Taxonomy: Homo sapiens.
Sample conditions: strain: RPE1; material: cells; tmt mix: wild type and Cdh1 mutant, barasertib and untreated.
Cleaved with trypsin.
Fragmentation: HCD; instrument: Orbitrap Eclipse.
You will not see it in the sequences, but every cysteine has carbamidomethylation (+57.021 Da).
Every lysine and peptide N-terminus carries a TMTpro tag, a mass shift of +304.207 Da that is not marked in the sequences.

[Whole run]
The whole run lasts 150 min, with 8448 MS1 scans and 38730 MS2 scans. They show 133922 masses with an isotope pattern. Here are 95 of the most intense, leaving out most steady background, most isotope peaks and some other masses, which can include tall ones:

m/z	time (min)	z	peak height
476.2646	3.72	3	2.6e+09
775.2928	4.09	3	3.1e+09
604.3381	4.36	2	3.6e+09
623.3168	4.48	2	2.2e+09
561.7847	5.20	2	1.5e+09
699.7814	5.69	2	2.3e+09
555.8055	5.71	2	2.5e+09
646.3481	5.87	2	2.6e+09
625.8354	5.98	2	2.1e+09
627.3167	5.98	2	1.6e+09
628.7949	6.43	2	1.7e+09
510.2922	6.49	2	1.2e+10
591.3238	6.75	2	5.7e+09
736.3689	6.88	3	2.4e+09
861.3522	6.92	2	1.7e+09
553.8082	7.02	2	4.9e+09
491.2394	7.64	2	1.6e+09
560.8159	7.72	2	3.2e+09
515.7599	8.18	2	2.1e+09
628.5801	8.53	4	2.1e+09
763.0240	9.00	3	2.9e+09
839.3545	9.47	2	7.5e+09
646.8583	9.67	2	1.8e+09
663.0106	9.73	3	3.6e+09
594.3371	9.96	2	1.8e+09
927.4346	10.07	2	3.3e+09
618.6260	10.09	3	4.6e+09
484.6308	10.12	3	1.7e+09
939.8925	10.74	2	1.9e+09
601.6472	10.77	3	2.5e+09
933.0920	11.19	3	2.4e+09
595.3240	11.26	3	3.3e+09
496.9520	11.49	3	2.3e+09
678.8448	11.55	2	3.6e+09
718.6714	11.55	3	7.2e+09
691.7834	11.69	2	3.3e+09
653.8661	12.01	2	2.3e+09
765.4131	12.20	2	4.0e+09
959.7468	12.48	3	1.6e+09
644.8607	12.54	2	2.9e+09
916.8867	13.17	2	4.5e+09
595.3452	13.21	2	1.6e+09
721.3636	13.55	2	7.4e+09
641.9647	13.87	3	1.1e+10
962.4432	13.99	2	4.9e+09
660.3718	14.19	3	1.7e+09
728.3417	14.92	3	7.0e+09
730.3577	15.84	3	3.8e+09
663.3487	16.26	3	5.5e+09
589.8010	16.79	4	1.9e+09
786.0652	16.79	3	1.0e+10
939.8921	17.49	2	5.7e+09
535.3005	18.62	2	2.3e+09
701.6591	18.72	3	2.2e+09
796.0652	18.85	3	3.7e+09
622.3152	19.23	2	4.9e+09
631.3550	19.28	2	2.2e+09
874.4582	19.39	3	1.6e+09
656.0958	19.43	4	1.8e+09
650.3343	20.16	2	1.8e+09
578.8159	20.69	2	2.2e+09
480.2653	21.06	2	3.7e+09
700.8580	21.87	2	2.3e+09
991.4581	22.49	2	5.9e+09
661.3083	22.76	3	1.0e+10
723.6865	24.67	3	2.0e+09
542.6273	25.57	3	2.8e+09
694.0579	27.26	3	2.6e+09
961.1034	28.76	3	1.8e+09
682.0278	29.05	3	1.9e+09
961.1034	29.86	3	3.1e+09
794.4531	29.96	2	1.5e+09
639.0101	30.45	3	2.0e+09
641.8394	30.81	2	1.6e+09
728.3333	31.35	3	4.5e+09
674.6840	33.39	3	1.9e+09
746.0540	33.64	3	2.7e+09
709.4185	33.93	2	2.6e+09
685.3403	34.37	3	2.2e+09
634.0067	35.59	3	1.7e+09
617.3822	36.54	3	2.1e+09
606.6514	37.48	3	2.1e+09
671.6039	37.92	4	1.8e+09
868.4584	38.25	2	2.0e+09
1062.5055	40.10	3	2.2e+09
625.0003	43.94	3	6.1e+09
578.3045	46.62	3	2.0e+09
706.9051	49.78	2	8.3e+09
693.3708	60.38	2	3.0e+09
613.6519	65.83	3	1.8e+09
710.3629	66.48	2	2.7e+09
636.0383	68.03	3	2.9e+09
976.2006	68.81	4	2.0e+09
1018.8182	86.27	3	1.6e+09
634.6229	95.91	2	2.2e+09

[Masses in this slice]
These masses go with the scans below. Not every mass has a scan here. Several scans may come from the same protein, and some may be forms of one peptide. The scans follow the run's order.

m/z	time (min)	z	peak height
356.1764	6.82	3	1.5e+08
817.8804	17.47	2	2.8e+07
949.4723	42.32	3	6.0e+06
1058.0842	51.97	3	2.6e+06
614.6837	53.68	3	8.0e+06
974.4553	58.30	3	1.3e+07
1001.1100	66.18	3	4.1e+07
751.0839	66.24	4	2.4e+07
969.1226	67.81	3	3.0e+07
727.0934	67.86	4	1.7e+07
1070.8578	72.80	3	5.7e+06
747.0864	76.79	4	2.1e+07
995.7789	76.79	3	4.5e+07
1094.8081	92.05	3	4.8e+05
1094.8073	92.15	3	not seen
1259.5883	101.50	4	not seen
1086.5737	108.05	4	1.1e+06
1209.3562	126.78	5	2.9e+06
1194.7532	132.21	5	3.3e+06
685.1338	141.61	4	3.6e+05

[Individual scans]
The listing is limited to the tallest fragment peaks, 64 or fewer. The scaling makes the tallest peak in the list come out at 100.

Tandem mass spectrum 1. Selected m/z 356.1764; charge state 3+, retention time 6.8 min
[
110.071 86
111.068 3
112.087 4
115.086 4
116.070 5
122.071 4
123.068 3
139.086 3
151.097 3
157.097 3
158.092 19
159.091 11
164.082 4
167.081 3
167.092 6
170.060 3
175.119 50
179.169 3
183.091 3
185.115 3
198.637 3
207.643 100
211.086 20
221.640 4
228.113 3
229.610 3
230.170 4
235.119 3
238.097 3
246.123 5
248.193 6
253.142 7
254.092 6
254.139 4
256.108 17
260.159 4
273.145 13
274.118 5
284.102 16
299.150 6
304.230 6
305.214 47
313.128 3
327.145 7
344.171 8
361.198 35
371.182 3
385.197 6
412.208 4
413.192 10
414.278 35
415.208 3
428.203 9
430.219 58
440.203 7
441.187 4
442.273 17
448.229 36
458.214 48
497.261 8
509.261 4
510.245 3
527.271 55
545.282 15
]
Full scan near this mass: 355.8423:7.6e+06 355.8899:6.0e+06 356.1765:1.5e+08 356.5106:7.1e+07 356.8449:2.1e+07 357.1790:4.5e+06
Identified fragments: none made
Matches: none found

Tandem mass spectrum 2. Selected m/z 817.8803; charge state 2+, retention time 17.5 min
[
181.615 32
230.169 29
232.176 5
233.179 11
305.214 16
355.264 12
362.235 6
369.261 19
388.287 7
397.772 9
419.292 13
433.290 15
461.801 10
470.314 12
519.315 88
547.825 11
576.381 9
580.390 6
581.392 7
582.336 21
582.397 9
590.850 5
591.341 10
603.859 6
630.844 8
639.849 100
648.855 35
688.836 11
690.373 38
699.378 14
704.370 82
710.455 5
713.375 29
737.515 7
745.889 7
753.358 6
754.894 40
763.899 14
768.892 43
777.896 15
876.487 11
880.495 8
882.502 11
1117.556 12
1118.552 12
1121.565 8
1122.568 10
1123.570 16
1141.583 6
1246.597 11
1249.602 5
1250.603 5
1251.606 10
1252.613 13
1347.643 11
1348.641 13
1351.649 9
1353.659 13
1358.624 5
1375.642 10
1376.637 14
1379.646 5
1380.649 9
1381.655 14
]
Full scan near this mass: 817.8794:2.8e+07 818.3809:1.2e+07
Identified fragments: none made
Matches: unassigned

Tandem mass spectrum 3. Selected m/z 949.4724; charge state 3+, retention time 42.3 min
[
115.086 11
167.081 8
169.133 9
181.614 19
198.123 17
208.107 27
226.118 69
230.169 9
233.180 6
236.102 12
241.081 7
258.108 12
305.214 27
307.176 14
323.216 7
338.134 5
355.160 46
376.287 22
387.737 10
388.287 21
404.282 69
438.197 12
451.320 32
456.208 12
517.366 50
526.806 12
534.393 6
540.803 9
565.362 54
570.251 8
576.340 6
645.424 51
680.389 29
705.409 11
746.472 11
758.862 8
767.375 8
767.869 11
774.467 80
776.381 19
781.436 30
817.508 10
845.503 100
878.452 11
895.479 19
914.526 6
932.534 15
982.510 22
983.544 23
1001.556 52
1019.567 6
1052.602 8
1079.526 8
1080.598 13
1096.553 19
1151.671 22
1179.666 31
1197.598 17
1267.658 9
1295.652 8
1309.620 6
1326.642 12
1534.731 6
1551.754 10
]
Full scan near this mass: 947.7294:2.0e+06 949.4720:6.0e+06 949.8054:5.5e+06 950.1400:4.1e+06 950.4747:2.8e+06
Identified fragments: 451.320 y1; 565.362 y2; 680.389 y3; 781.436 y4; 895.479 y5; 982.510 y6; 1096.553 y7; 1197.598 y8; 1326.642 y9; 1551.754 y11; 776.381 y11^2+; 404.282 b1; 517.366 b2; 645.424 b3; 774.467 b4; 845.503 b5; 932.534 b6; 1295.652 b9; 878.452 y5-NH3; 1079.526 y7-NH3; 1309.620 y9-NH3; 1534.731 y11-NH3; 767.375 y11-H2O^2+; 767.869 y11-NH3^2+; 914.526 b6-H2O; 1001.556 b7-H3PO4; 376.287 a1; 746.472 a4; 817.508 a5; 1267.658 a9; 198.123 internal-PQ-CO; 226.118 internal-PQ; 258.108 internal-QE; 355.160 internal-PQE; 456.208 internal-PQET; 570.251 internal-PQETN; 305.214 tag ion
Matches: {"VLQEASS[Phospho]PVPQETNSNTDNK": "90%"}

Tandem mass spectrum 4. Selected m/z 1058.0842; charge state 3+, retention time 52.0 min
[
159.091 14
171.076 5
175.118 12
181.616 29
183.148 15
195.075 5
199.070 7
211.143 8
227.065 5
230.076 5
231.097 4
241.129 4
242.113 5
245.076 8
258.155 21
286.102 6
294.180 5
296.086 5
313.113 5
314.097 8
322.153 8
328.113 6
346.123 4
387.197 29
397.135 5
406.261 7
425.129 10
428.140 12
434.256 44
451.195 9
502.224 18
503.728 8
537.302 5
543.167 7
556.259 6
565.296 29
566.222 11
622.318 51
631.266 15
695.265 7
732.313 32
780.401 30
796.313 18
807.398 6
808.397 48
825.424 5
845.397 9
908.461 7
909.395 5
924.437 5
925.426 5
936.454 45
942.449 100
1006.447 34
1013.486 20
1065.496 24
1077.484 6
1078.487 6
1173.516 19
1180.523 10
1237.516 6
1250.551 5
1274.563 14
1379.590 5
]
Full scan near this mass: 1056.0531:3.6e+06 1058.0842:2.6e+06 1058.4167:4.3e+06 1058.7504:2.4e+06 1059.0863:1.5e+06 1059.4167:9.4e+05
Identified fragments: 175.118 y1; 322.153 y2; 451.195 y3; 566.222 y4; 695.265 y5; 796.313 y6; 909.395 y7; 1006.447 y8; 503.728 y8^2+; 1077.484 y9; 1237.516 y10; 434.256 b1; 565.296 b2; 622.318 b3; 808.397 b4; 936.454 b5; 1065.496 b6; 1180.523 b7; 258.155 y2-CH4SO; 387.197 y3-CH4SO; 502.224 y4-CH4SO; 631.266 y5-CH4SO; 732.313 y6-CH4SO; 845.397 y7-CH4SO; 942.449 y8-CH4SO; 1013.486 y9-CH4SO; 1173.516 y10-CH4SO; 1274.563 y11-CH4SO; 406.261 a1; 537.302 a2; 780.401 a4; 908.461 a5; 183.148 internal-PL-CO; 211.143 internal-PL; 227.065 internal-ED-H2O; 230.076 internal-ND; 231.097 internal-ET; 245.076 internal-ED; 328.113 internal-DET-H2O; 346.123 internal-DET; 556.259 internal-PLTED; 159.091 Imm-W; 1078.487 y9 iso1
Matches: {"EMGWQEDS[Phospho]ENDETCAPLTEDEM[Oxidation]R": "60%", "EMGWQEDSENDET[Phospho]CAPLTEDEM[Oxidation]R": "40%"}
Too few site-determining ions to place the modification firmly.
From: Vasculin (GPBP1, Q86WP2)

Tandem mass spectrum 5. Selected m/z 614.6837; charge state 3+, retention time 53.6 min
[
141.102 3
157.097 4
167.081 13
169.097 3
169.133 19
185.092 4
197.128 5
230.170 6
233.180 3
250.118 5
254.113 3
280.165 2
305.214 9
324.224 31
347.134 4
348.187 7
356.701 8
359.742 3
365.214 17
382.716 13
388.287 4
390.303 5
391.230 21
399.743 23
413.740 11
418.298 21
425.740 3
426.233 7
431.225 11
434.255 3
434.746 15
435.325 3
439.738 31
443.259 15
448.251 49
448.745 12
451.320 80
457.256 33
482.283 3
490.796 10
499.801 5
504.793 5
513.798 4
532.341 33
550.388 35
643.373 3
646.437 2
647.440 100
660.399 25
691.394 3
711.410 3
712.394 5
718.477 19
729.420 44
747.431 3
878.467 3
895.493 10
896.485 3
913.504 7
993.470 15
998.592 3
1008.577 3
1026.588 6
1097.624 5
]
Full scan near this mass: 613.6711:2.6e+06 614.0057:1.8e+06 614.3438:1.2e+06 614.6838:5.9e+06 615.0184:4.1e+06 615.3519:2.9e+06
Identified fragments: 451.320 y1; 550.388 y2; 647.440 y3; 324.224 y3^2+; 718.477 y4; 359.742 y4^2+; 418.298 b1; 532.341 b2; 660.399 b3; 643.373 b3-NH3; 729.420 b4-H3PO4; 913.504 b6-H3PO4; 993.470 b6-H2O; 1026.588 b7-H3PO4; 1097.624 b8-H3PO4; 390.303 a1; 141.102 internal-AP-CO; 157.097 internal-PS-CO; 167.081 internal-PS-H2O; 169.097 internal-AP; 169.133 internal-PV-CO; 185.092 internal-PS; 197.128 internal-PV; 305.214 tag ion
Matches: {"LNQS[Phospho]PSLAPVK": "99%"}
From: Activity-dependent neuroprotector homeobox protein (ADNP, Q9H2P0)

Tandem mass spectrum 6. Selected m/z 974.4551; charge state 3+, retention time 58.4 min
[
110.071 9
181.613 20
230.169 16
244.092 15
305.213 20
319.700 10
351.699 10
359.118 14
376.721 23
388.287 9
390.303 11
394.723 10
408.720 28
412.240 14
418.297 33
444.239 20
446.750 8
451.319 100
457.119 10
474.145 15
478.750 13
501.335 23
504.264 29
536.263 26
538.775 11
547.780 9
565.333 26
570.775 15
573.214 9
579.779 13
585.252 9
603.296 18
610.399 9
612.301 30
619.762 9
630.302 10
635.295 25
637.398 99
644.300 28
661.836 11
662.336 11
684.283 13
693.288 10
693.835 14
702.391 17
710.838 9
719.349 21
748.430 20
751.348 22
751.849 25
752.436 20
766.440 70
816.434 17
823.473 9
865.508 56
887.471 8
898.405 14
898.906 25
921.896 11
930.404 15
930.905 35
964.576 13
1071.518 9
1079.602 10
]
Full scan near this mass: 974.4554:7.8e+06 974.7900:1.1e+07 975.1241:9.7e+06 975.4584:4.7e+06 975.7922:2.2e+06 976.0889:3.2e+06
Identified fragments: 451.319 y1; 637.398 y2; 766.440 y3; 865.508 y4; 964.576 y5; 1079.602 y6; 418.297 b1; 565.333 b2; 702.391 b3; 351.699 b3^2+; 816.434 b4; 408.720 b4^2+; 887.471 b5; 444.239 b5^2+; 585.252 b7^2+; 693.288 b9^2+; 748.430 y3-H2O; 501.335 b2-CH4SO; 752.436 b4-CH4SO; 823.473 b5-CH4SO; 478.750 b6-H3PO4^2+; 1071.518 b7-H3PO4; 536.263 b7-H3PO4^2+; 579.779 b8-H3PO4^2+; 619.762 b8-H2O^2+; 644.300 b9-H3PO4^2+; 684.283 b9-H2O^2+; 693.835 b10-H3PO4^2+; 751.348 b11-H3PO4^2+; 930.404 b14-H3PO4^2+; 390.303 a1; 244.092 internal-DQ; 359.118 internal-DQD; 474.145 internal-DQDD; 110.071 Imm-H; 305.213 tag ion; 751.849 b11-H3PO4^2+ iso1
Matches: {"LM[Oxidation]HNAS[Phospho]DSEVDQDDVVEWK": "99%"}
From: Activity-dependent neuroprotector homeobox protein (ADNP, Q9H2P0)

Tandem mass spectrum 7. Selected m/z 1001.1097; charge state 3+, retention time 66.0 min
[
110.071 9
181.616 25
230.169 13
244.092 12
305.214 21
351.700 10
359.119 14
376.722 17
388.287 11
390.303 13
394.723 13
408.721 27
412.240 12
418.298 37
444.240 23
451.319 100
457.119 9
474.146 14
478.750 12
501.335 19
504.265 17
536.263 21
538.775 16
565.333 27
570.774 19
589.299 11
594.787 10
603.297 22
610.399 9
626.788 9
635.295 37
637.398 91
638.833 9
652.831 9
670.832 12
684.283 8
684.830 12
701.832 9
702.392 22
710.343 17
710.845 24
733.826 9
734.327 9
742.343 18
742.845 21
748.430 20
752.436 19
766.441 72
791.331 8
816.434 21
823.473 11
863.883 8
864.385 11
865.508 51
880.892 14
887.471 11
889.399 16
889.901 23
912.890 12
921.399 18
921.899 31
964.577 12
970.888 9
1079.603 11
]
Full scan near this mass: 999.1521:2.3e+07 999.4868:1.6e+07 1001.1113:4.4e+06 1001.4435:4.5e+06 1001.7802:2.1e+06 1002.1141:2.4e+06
Against scan 6, the neutral mass is about 79.96 Da heavier. The peaks in common include scan 6's b5, b5^2+, y1, y2, y3, y4, y5 and y6.
Identified fragments: 451.319 y1; 637.398 y2; 766.441 y3; 865.508 y4; 964.577 y5; 1079.603 y6; 418.298 b1; 565.333 b2; 702.392 b3; 351.700 b3^2+; 816.434 b4; 408.721 b4^2+; 887.471 b5; 444.240 b5^2+; 748.430 y3-H2O; 710.845 y9-NH3^2+; 501.335 b2-CH4SO; 752.436 b4-CH4SO; 823.473 b5-CH4SO; 478.750 b6-H3PO4^2+; 536.263 b7-H3PO4^2+; 684.283 b9-H3PO4^2+; 791.331 b11-H3PO4^2+; 390.303 a1; 244.092 internal-DQ; 359.119 internal-DQD; 474.146 internal-DQDD; 110.071 Imm-H; 305.214 tag ion
Matches: {"LM[Oxidation]HNAS[Phospho]DS[Phospho]EVDQDDVVEWK": "99%"}
From: Activity-dependent neuroprotector homeobox protein (ADNP, Q9H2P0)

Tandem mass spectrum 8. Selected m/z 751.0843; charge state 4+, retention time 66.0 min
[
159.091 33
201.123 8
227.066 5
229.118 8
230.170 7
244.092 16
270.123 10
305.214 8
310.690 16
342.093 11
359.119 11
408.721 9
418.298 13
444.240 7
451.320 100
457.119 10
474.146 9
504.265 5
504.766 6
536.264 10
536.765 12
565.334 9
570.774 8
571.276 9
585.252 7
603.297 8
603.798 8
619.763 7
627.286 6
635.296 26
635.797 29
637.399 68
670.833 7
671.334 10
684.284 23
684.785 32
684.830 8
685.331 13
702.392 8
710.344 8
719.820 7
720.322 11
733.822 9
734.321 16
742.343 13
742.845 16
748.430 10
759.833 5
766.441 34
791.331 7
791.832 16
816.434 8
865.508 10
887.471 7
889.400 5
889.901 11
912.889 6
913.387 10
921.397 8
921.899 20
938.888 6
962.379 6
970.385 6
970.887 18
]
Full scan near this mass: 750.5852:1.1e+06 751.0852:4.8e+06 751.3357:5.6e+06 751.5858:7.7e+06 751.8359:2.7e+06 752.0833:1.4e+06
The same neutral mass as scan 7, at another charge and at about the same time. The peaks in common include that scan's b4, b4^2+, b5, b5^2+, y1, y2, y3 and y4.
Identified fragments: 451.320 y1; 637.399 y2; 766.441 y3; 865.508 y4; 418.298 b1; 565.334 b2; 702.392 b3; 816.434 b4; 408.721 b4^2+; 887.471 b5; 444.240 b5^2+; 585.252 b7^2+; 310.690 y2-NH3^2+; 748.430 y3-H2O; 536.264 b7-H3PO4^2+; 619.763 b8-H3PO4^2+; 684.284 b9-H3PO4^2+; 733.822 b10-H3PO4^2+; 791.331 b11-H3PO4^2+; 970.385 b14-H3PO4^2+; 201.123 internal-EV-CO; 229.118 internal-EV; 244.092 internal-DQ; 359.119 internal-DQD; 474.146 internal-DQDD; 159.091 Imm-W; 305.214 tag ion; 536.765 b7-H3PO4^2+ iso1; 684.785 b9-H3PO4^2+ iso1
Matches: {"LM[Oxidation]HNAS[Phospho]DS[Phospho]EVDQDDVVEWK": "99%"}
From: Activity-dependent neuroprotector homeobox protein (ADNP, Q9H2P0)

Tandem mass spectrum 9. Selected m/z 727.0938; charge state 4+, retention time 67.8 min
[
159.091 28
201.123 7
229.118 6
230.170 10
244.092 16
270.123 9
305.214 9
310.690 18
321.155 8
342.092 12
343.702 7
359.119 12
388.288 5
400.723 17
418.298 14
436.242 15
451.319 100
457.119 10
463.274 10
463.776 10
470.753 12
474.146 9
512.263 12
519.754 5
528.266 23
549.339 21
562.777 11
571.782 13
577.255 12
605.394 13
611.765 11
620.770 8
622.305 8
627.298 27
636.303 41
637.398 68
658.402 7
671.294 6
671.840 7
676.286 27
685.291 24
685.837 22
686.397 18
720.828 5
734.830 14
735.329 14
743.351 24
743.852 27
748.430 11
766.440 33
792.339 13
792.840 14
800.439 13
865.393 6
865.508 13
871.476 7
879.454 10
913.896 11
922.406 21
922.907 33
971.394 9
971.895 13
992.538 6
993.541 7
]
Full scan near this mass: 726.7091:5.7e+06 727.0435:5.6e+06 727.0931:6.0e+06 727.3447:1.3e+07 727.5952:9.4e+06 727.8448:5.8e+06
Relative to scan 6, the neutral mass is about 16.00 Da lighter. Shared peaks include that scan's b1, y1, y2, y3 and y4. Shifted by that mass, divided by the ion's charge: scan 6's b2 to 549.339, b3 to 686.397, b3^2+ to 343.702, b4 to 800.439, b4^2+ to 400.723.
Identified fragments: 451.319 y1; 637.398 y2; 766.440 y3; 865.508 y4; 418.298 b1; 549.339 b2; 686.397 b3; 343.702 b3^2+; 800.439 b4; 400.723 b4^2+; 871.476 b5; 436.242 b5^2+; 577.255 b7^2+; 620.770 b8^2+; 685.291 b9^2+; 734.830 b10^2+; 792.339 b11^2+; 971.394 b14^2+; 310.690 y2-NH3^2+; 748.430 y3-H2O; 470.753 b6-H3PO4^2+; 528.266 b7-H3PO4^2+; 571.782 b8-H3PO4^2+; 611.765 b8-H2O^2+; 636.303 b9-H3PO4^2+; 676.286 b9-H2O^2+; 685.837 b10-H3PO4^2+; 743.351 b11-H3PO4^2+; 922.406 b14-H3PO4^2+; 658.402 a3; 201.123 internal-EV-CO; 229.118 internal-EV; 244.092 internal-DQ; 359.119 internal-DQD; 474.146 internal-DQDD; 159.091 Imm-W; 305.214 tag ion; 735.329 b10^2+ iso1; 743.852 b11-H3PO4^2+ iso1; 792.840 b11^2+ iso1; 922.907 b14-H3PO4^2+ iso1; 971.895 b14^2+ iso1
Matches: {"LMHNAS[Phospho]DSEVDQDDVVEWK": "98%"}
From: Activity-dependent neuroprotector homeobox protein (ADNP, Q9H2P0)

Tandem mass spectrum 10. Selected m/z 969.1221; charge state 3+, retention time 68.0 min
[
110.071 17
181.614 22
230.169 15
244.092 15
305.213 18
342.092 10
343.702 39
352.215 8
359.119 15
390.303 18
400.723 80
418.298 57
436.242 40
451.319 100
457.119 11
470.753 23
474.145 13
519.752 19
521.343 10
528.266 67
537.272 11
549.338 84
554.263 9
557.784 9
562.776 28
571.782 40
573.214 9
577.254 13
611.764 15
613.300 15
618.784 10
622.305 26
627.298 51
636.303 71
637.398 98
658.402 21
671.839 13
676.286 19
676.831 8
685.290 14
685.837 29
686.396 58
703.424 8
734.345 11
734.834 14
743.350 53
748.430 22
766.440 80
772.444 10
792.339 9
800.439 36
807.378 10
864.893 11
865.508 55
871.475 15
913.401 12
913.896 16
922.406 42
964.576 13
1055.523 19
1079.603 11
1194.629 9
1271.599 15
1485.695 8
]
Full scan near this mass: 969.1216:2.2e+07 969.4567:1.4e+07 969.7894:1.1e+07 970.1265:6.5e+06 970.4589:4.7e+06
Same neutral mass as scan 9, at another charge and at about the same time. Recurring here: scan 9's b5^2+, b7^2+, b9^2+, b11^2+, y1, y2, y3 and y4.
Identified fragments: 451.319 y1; 637.398 y2; 766.440 y3; 865.508 y4; 964.576 y5; 1079.603 y6; 1194.629 y7; 418.298 b1; 549.338 b2; 686.396 b3; 343.702 b3^2+; 800.439 b4; 400.723 b4^2+; 871.475 b5; 436.242 b5^2+; 577.254 b7^2+; 685.290 b9^2+; 792.339 b11^2+; 748.430 y3-H2O; 470.753 b6-H3PO4^2+; 1055.523 b7-H3PO4; 528.266 b7-H3PO4^2+; 571.782 b8-H3PO4^2+; 611.764 b8-H2O^2+; 1271.599 b9-H3PO4; 636.303 b9-H3PO4^2+; 676.286 b9-H2O^2+; 685.837 b10-H3PO4^2+; 1485.695 b11-H3PO4; 743.350 b11-H3PO4^2+; 807.378 b12-H3PO4^2+; 864.893 b13-H3PO4^2+; 922.406 b14-H3PO4^2+; 390.303 a1; 521.343 a2; 658.402 a3; 772.444 a4; 244.092 internal-DQ; 359.119 internal-DQD; 474.145 internal-DQDD; 110.071 Imm-H; 305.213 tag ion
Matches: {"LMHNAS[Phospho]DSEVDQDDVVEWK": "99%"}
From: Activity-dependent neuroprotector homeobox protein (ADNP, Q9H2P0)

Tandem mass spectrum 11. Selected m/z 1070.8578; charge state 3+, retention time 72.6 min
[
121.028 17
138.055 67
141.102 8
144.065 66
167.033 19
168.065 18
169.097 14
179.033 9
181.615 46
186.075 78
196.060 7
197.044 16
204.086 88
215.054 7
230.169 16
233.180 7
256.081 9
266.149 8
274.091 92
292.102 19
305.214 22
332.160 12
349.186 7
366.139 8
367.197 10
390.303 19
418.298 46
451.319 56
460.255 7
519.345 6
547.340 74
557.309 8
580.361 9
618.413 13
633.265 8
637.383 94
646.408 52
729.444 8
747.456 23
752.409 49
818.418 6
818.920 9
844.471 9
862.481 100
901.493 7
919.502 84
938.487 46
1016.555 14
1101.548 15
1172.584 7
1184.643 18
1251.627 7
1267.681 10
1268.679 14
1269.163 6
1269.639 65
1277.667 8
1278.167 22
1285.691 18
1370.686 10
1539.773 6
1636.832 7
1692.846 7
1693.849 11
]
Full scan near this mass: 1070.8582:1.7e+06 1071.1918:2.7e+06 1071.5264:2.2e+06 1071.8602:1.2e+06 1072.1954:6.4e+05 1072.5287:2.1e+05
Identified fragments: 451.319 y1; 580.361 y2; 637.383 y3; 752.409 y4; 938.487 y5; 1101.548 y6; 1172.584 y7; 1269.639 y8; 1370.686 y9; 818.418 y12^2+; 1692.846 y13; 418.298 b1; 547.340 b2; 646.408 b3; 747.456 b4; 862.481 b5; 919.502 b6; 1016.555 b7; 1184.643 b9; 1285.691 b10; 1251.627 y8-H2O; 729.444 b4-H2O; 844.471 b5-H2O; 901.493 b6-H2O; 1267.681 b10-H2O; 390.303 a1; 519.345 a2; 618.413 a3; 138.055 oxonium HexNAc fragment; 144.065 oxonium HexNAc fragment; 168.065 oxonium HexNAc-2H2O; 186.075 oxonium HexNAc-H2O; 204.086 oxonium HexNAc; 274.091 oxonium NeuAc-H2O; 292.102 oxonium NeuAc; 366.139 oxonium HexHexNAc; 1277.667 Y0^2+; 141.102 internal-PA-CO; 169.097 internal-PA; 266.149 internal-PPA; 332.160 internal-PAY; 367.197 internal-PPAT; 633.265 internal-PAYWD; 305.214 tag ion; 818.920 y12^2+ iso1; 1268.679 b10-H2O iso1; 1278.167 Y0^2+ iso1; 1693.849 y13 iso1
Matches: {"LEVTDGPPATPAYWDGEK + O-linked sugar of composition HexNAc1Hex1NeuAc1 (+656.228 Da) (site open)": "90%"}
From: Matrix remodeling-associated protein 8 (MXRA8, Q9BRK3)

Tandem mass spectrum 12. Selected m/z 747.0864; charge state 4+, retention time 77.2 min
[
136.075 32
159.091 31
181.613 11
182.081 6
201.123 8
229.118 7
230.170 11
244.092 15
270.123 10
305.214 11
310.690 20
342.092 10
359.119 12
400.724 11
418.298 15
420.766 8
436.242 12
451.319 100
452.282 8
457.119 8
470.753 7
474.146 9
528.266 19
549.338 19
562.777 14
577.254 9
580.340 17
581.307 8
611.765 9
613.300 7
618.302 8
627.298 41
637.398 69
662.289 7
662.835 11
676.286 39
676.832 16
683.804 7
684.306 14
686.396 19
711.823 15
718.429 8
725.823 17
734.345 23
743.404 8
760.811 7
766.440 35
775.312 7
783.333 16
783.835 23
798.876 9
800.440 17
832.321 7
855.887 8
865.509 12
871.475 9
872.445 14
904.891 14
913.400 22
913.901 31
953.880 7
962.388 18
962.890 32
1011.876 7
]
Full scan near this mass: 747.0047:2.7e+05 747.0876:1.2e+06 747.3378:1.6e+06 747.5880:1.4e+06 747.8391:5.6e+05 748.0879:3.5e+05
Compared with scan 9, this peptide measures about 79.97 Da heavier. Recurring here: scan 9's b4^2+, b5, b5^2+, b7^2+, y1, y2, y3 and y4. Moved by the same mass, divided by the ion's charge: scan 9's b11^2+ to 832.321.
Identified fragments: 451.319 y1; 637.398 y2; 766.440 y3; 865.509 y4; 418.298 b1; 549.338 b2; 686.396 b3; 800.440 b4; 400.724 b4^2+; 871.475 b5; 436.242 b5^2+; 577.254 b7^2+; 832.321 b11^2+; 310.690 y2-NH3^2+; 470.753 b6-H3PO4^2+; 528.266 b7-H3PO4^2+; 611.765 b8-H3PO4^2+; 676.286 b9-H3PO4^2+; 725.823 b10-H3PO4^2+; 783.333 b11-H3PO4^2+; 962.388 b14-H3PO4^2+; 201.123 internal-EV-CO; 229.118 internal-EV; 244.092 internal-DQ; 359.119 internal-DQD; 474.146 internal-DQDD; 159.091 Imm-W; 305.214 tag ion; 783.835 b11-H3PO4^2+ iso1; 962.890 b14-H3PO4^2+ iso1
Matches: {"LMHNAS[Phospho]DS[Phospho]EVDQDDVVEWK": "99%"}
From: Activity-dependent neuroprotector homeobox protein (ADNP, Q9H2P0)

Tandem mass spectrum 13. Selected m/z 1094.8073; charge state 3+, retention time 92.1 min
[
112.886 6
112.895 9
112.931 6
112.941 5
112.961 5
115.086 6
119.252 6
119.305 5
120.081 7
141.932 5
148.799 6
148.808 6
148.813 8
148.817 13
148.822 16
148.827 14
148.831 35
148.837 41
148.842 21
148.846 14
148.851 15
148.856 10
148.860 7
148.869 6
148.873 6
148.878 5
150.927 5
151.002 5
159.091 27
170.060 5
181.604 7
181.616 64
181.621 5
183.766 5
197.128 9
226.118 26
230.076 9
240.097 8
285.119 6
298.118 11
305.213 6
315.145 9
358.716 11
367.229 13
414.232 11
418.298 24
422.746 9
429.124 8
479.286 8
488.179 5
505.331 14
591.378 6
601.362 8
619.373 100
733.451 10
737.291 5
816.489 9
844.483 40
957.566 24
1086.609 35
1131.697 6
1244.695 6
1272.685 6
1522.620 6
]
Identified fragments: 418.298 b1; 505.331 b2; 619.373 b3; 844.483 b5; 957.566 b6; 1086.609 b7; 1272.685 b8; 737.291 y6-H2O; 601.362 b3-H2O; 591.378 a3; 816.489 a5; 1244.695 a8; 120.081 Imm-F; 159.091 Imm-W; 305.213 tag ion
Matches: {"LSNPQIEWQNSTIDS[Phospho]EDGEQFDNMT": "30%", "LSNPQIEWQNS[Phospho]TIDSEDGEQFDNMT": "30%", "LSNPQIEWQNST[Phospho]IDSEDGEQFDNMT": "15%", "LSNPQIEWQNSTIDSEDGEQFDNMT[Phospho]": "5%"}
Too few site-determining ions to place the modification firmly.
From: Activity-dependent neuroprotector homeobox protein (ADNP, Q9H2P0)

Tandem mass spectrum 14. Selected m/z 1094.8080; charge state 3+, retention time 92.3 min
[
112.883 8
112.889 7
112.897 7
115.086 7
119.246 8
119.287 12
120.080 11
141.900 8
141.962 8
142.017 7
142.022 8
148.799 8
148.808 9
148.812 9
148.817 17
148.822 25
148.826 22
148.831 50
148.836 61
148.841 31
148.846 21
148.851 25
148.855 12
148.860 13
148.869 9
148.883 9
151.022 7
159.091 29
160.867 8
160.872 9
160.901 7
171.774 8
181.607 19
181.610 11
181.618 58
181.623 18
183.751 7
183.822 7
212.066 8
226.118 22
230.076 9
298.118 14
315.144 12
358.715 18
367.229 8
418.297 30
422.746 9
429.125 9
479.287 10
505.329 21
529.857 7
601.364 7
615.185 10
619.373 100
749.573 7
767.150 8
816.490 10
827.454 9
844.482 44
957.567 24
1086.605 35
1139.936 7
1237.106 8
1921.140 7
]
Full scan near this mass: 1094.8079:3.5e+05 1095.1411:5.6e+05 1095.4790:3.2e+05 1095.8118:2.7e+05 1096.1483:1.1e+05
Identified fragments: 418.297 b1; 505.329 b2; 619.373 b3; 844.482 b5; 957.567 b6; 1086.605 b7; 601.364 b3-H2O; 827.454 b5-NH3; 816.490 a5; 120.080 Imm-F; 159.091 Imm-W
Matches: {"LSNPQIEWQNSTIDS[Phospho]EDGEQFDNMT": "30%", "LSNPQIEWQNS[Phospho]TIDSEDGEQFDNMT": "30%", "LSNPQIEWQNST[Phospho]IDSEDGEQFDNMT": "20%", "LSNPQIEWQNSTIDSEDGEQFDNMT[Phospho]": "5%"}
Too few site-determining ions to place the modification firmly.
From: Activity-dependent neuroprotector homeobox protein (ADNP, Q9H2P0)

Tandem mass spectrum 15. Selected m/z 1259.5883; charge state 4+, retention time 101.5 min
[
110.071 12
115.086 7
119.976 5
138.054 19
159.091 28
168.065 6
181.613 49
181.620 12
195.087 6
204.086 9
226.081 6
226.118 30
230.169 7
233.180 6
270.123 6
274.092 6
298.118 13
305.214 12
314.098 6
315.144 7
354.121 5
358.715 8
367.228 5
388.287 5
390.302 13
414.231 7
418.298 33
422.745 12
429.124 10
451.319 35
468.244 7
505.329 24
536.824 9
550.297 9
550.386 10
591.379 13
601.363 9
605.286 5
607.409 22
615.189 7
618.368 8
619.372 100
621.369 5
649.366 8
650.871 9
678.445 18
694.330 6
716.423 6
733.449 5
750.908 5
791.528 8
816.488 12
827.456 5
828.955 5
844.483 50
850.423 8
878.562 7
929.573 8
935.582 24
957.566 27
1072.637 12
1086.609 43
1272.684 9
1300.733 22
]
Identified fragments: 451.319 y1; 550.386 y2; 607.409 y3; 678.445 y4; 791.528 y5; 878.562 y6; 935.582 y7; 1072.637 y8; 536.824 y8^2+; 1300.733 y10; 650.871 y10^2+; 750.908 y12^2+; 828.955 y14^2+; 418.298 b1; 505.329 b2; 619.372 b3; 716.423 b4; 844.483 b5; 957.566 b6; 1086.609 b7; 1272.684 b8; 601.363 b3-H2O; 827.456 b5-NH3; 390.302 a1; 591.379 a3; 816.488 a5; 929.573 a6; 195.087 internal-HG; 226.118 internal-PQ; 315.144 internal-WQ; 468.244 internal-PQIE; 110.071 Imm-H; 159.091 Imm-W; 305.214 tag ion
Matches: {"LSNPQIEWQNS[Phospho]TIDSEDGEQFDNMTDGVAEPMHGSLAGVK": "30%", "LSNPQIEWQNSTIDS[Phospho]EDGEQFDNMTDGVAEPMHGSLAGVK": "30%", "LSNPQIEWQNST[Phospho]IDSEDGEQFDNMTDGVAEPMHGSLAGVK": "15%", "LSNPQIEWQNSTIDSEDGEQFDNMT[Phospho]DGVAEPMHGSLAGVK": "10%"}
Too few site-determining ions to place the modification firmly.
From: Activity-dependent neuroprotector homeobox protein (ADNP, Q9H2P0)

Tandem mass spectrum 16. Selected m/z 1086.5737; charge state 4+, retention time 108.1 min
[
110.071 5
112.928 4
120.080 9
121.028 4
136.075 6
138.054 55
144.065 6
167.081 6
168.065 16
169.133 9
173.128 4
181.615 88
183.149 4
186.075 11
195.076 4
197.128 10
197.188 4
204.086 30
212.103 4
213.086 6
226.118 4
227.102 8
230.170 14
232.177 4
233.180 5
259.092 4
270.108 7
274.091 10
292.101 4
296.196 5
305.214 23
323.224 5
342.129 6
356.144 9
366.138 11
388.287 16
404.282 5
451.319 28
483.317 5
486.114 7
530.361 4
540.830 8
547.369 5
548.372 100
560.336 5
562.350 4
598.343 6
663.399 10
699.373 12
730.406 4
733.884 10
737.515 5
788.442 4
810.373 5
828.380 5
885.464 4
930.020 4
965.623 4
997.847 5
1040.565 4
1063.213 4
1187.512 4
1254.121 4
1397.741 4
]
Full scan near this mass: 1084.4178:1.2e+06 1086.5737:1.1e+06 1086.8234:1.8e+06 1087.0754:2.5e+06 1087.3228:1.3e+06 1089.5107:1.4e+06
Identified fragments: 451.319 y1; 548.372 y2; 663.399 y3; 737.515 b1; 965.623 b3; 483.317 b3^2+; 540.830 b4^2+; 598.343 b5^2+; 1397.741 b7; 699.373 b7^2+; 530.361 y2-H2O; 733.884 b8-H3PO4^2+; 296.196 internal-PVV; 356.144 internal-PEE; 788.442 internal-EEKP; 120.080 Imm-F; 305.214 tag ion
Matches: {"KLDDDSDS[Phospho]PSFFEEKPEEPVVLALDPK": "90%"}
From: Activity-dependent neuroprotector homeobox protein (ADNP, Q9H2P0)

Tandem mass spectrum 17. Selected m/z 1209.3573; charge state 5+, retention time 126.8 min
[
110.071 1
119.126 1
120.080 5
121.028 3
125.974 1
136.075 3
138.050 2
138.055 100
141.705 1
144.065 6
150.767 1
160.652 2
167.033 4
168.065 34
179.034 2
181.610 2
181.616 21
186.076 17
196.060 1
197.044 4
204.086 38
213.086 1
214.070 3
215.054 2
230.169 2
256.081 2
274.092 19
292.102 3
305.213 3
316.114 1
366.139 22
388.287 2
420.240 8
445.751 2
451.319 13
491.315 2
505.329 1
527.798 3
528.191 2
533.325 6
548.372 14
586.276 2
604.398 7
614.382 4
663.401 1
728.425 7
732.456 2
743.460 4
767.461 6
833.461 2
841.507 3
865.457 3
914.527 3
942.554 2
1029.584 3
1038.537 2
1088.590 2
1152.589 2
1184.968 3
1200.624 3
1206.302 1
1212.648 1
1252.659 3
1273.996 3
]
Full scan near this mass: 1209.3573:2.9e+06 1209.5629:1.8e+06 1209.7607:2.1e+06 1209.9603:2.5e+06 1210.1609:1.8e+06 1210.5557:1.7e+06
Identified fragments: 451.319 y1; 614.382 y2; 728.425 y3; 841.507 y4; 942.554 y5; 1029.584 y6; 420.240 b1; 533.325 b2; 743.460 b4; 1152.589 b7; 865.457 b12^2+; 1088.590 b7-CH4SO; 505.329 a2; 138.055 oxonium HexNAc fragment; 144.065 oxonium HexNAc fragment; 168.065 oxonium HexNAc-2H2O; 186.076 oxonium HexNAc-H2O; 204.086 oxonium HexNAc; 366.139 oxonium HexHexNAc; 528.191 oxonium Hex2HexNAc; 1206.302 Y0^3+; 1273.996 Y1^3+; 213.086 internal-DP; 110.071 Imm-H; 120.080 Imm-F; 136.075 Imm-Y; 305.213 tag ion
Matches: {"DLPIM[Oxidation]FDVLIHDPSHFLNYSTINYK, glycosylated (about 2426 Da of glycan, composition uncertain)": "90%"}
From: Transmembrane glycoprotein NMB (GPNMB, Q14956)

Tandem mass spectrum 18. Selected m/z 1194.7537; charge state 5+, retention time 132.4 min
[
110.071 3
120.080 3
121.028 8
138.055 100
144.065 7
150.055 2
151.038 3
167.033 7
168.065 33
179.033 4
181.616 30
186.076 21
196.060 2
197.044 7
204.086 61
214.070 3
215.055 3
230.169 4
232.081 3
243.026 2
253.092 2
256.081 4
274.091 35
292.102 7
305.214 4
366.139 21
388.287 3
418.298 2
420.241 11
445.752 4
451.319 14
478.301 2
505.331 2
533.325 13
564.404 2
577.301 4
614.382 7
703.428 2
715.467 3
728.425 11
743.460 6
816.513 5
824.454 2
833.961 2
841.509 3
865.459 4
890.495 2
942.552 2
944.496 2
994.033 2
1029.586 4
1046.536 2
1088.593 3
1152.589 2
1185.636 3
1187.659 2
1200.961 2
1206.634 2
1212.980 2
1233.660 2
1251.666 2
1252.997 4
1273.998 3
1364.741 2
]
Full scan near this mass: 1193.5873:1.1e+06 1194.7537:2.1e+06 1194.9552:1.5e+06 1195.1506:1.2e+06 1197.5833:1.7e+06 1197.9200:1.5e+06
Identified fragments: none made
Matches: not identified

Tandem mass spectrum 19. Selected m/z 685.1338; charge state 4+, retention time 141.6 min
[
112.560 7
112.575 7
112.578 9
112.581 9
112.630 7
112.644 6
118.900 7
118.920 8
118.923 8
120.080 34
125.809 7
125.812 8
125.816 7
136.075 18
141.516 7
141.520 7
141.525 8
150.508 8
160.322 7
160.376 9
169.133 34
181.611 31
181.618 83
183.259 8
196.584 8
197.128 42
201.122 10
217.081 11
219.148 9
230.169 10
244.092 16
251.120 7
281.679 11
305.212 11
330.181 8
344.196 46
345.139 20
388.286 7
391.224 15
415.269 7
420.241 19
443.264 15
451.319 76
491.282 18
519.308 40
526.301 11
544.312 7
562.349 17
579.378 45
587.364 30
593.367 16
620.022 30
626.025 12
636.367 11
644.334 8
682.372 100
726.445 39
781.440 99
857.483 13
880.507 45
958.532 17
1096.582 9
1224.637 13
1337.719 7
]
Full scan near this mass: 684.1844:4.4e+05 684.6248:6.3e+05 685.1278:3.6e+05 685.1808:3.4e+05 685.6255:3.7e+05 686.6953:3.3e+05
Identified fragments: 451.319 y1; 579.378 y2; 726.445 y3; 857.483 y4; 958.532 y5; 420.241 b1; 519.308 b2; 682.372 b3; 781.440 b4; 880.507 b5; 1096.582 b7; 1224.637 b8; 1337.719 b9; 562.349 y2-NH3; 281.679 y2-NH3^2+; 169.133 internal-PV-CO; 197.128 internal-PV; 201.122 internal-VT; 217.081 internal-TD; 244.092 internal-DQ; 344.196 internal-PVF; 345.139 internal-TDQ; 443.264 internal-PVFV; 544.312 internal-PVFVT; 120.080 Imm-F; 136.075 Imm-Y; 305.212 tag ion
Matches: {"DVYVVTDQIPVFVTMFQK": "99%"}
From: Transmembrane glycoprotein NMB (GPNMB, Q14956)

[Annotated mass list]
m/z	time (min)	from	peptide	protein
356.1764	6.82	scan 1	unknown	-
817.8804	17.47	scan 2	unknown	-
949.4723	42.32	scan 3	VLQEASS[Phospho]PVPQETNSNTDNK	-
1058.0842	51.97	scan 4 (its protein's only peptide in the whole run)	EMGWQEDS[Phospho]ENDETCAPLTEDEM[Oxidation]R (site uncertain)	GPBP1 (rests on one peptide)
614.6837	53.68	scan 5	LNQS[Phospho]PSLAPVK	ADNP
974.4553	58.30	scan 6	LM[Oxidation]HNAS[Phospho]DSEVDQDDVVEWK	ADNP
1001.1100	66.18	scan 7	LM[Oxidation]HNAS[Phospho]DS[Phospho]EVDQDDVVEWK	ADNP
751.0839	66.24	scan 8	LM[Oxidation]HNAS[Phospho]DS[Phospho]EVDQDDVVEWK	ADNP
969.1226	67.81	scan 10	LMHNAS[Phospho]DSEVDQDDVVEWK	ADNP
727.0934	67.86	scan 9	LMHNAS[Phospho]DSEVDQDDVVEWK	ADNP
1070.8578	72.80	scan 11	LEVTDGPPATPAYWDGEK plus O-linked sugar of composition HexNAc1Hex1NeuAc1 (+656.228 Da), site not determined	MXRA8
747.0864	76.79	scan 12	LMHNAS[Phospho]DS[Phospho]EVDQDDVVEWK	ADNP
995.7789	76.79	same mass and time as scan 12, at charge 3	LMHNAS[Phospho]DS[Phospho]EVDQDDVVEWK	ADNP
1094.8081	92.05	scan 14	LSNPQIEWQNSTIDS[Phospho]EDGEQFDNMT (site uncertain)	ADNP
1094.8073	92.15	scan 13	LSNPQIEWQNSTIDS[Phospho]EDGEQFDNMT (site uncertain)	ADNP
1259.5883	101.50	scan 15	LSNPQIEWQNS[Phospho]TIDSEDGEQFDNMTDGVAEPMHGSLAGVK (site uncertain)	ADNP
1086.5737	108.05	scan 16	KLDDDSDS[Phospho]PSFFEEKPEEPVVLALDPK	ADNP
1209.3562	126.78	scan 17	DLPIM[Oxidation]FDVLIHDPSHFLNYSTINYK carrying about 2426 Da of N-glycan of unsettled composition	GPNMB
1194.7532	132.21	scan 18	unknown	-
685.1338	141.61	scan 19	DVYVVTDQIPVFVTMFQK	GPNMB

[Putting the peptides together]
- Scans 5, 6, 7, 8, 9, 10, 12, 13, 14, 15 and 16: 5 peptides of Activity-dependent neuroprotector homeobox protein (ADNP, Q9H2P0). These scans cover residues 706-716, 731-757, 948-966 and 1057-1096 of its 1102 residues.
- Scans 17 and 19: 2 peptides of Transmembrane glycoprotein NMB (GPNMB, Q14956). These scans cover residues 228-245 and 258-282 of its 572 residues.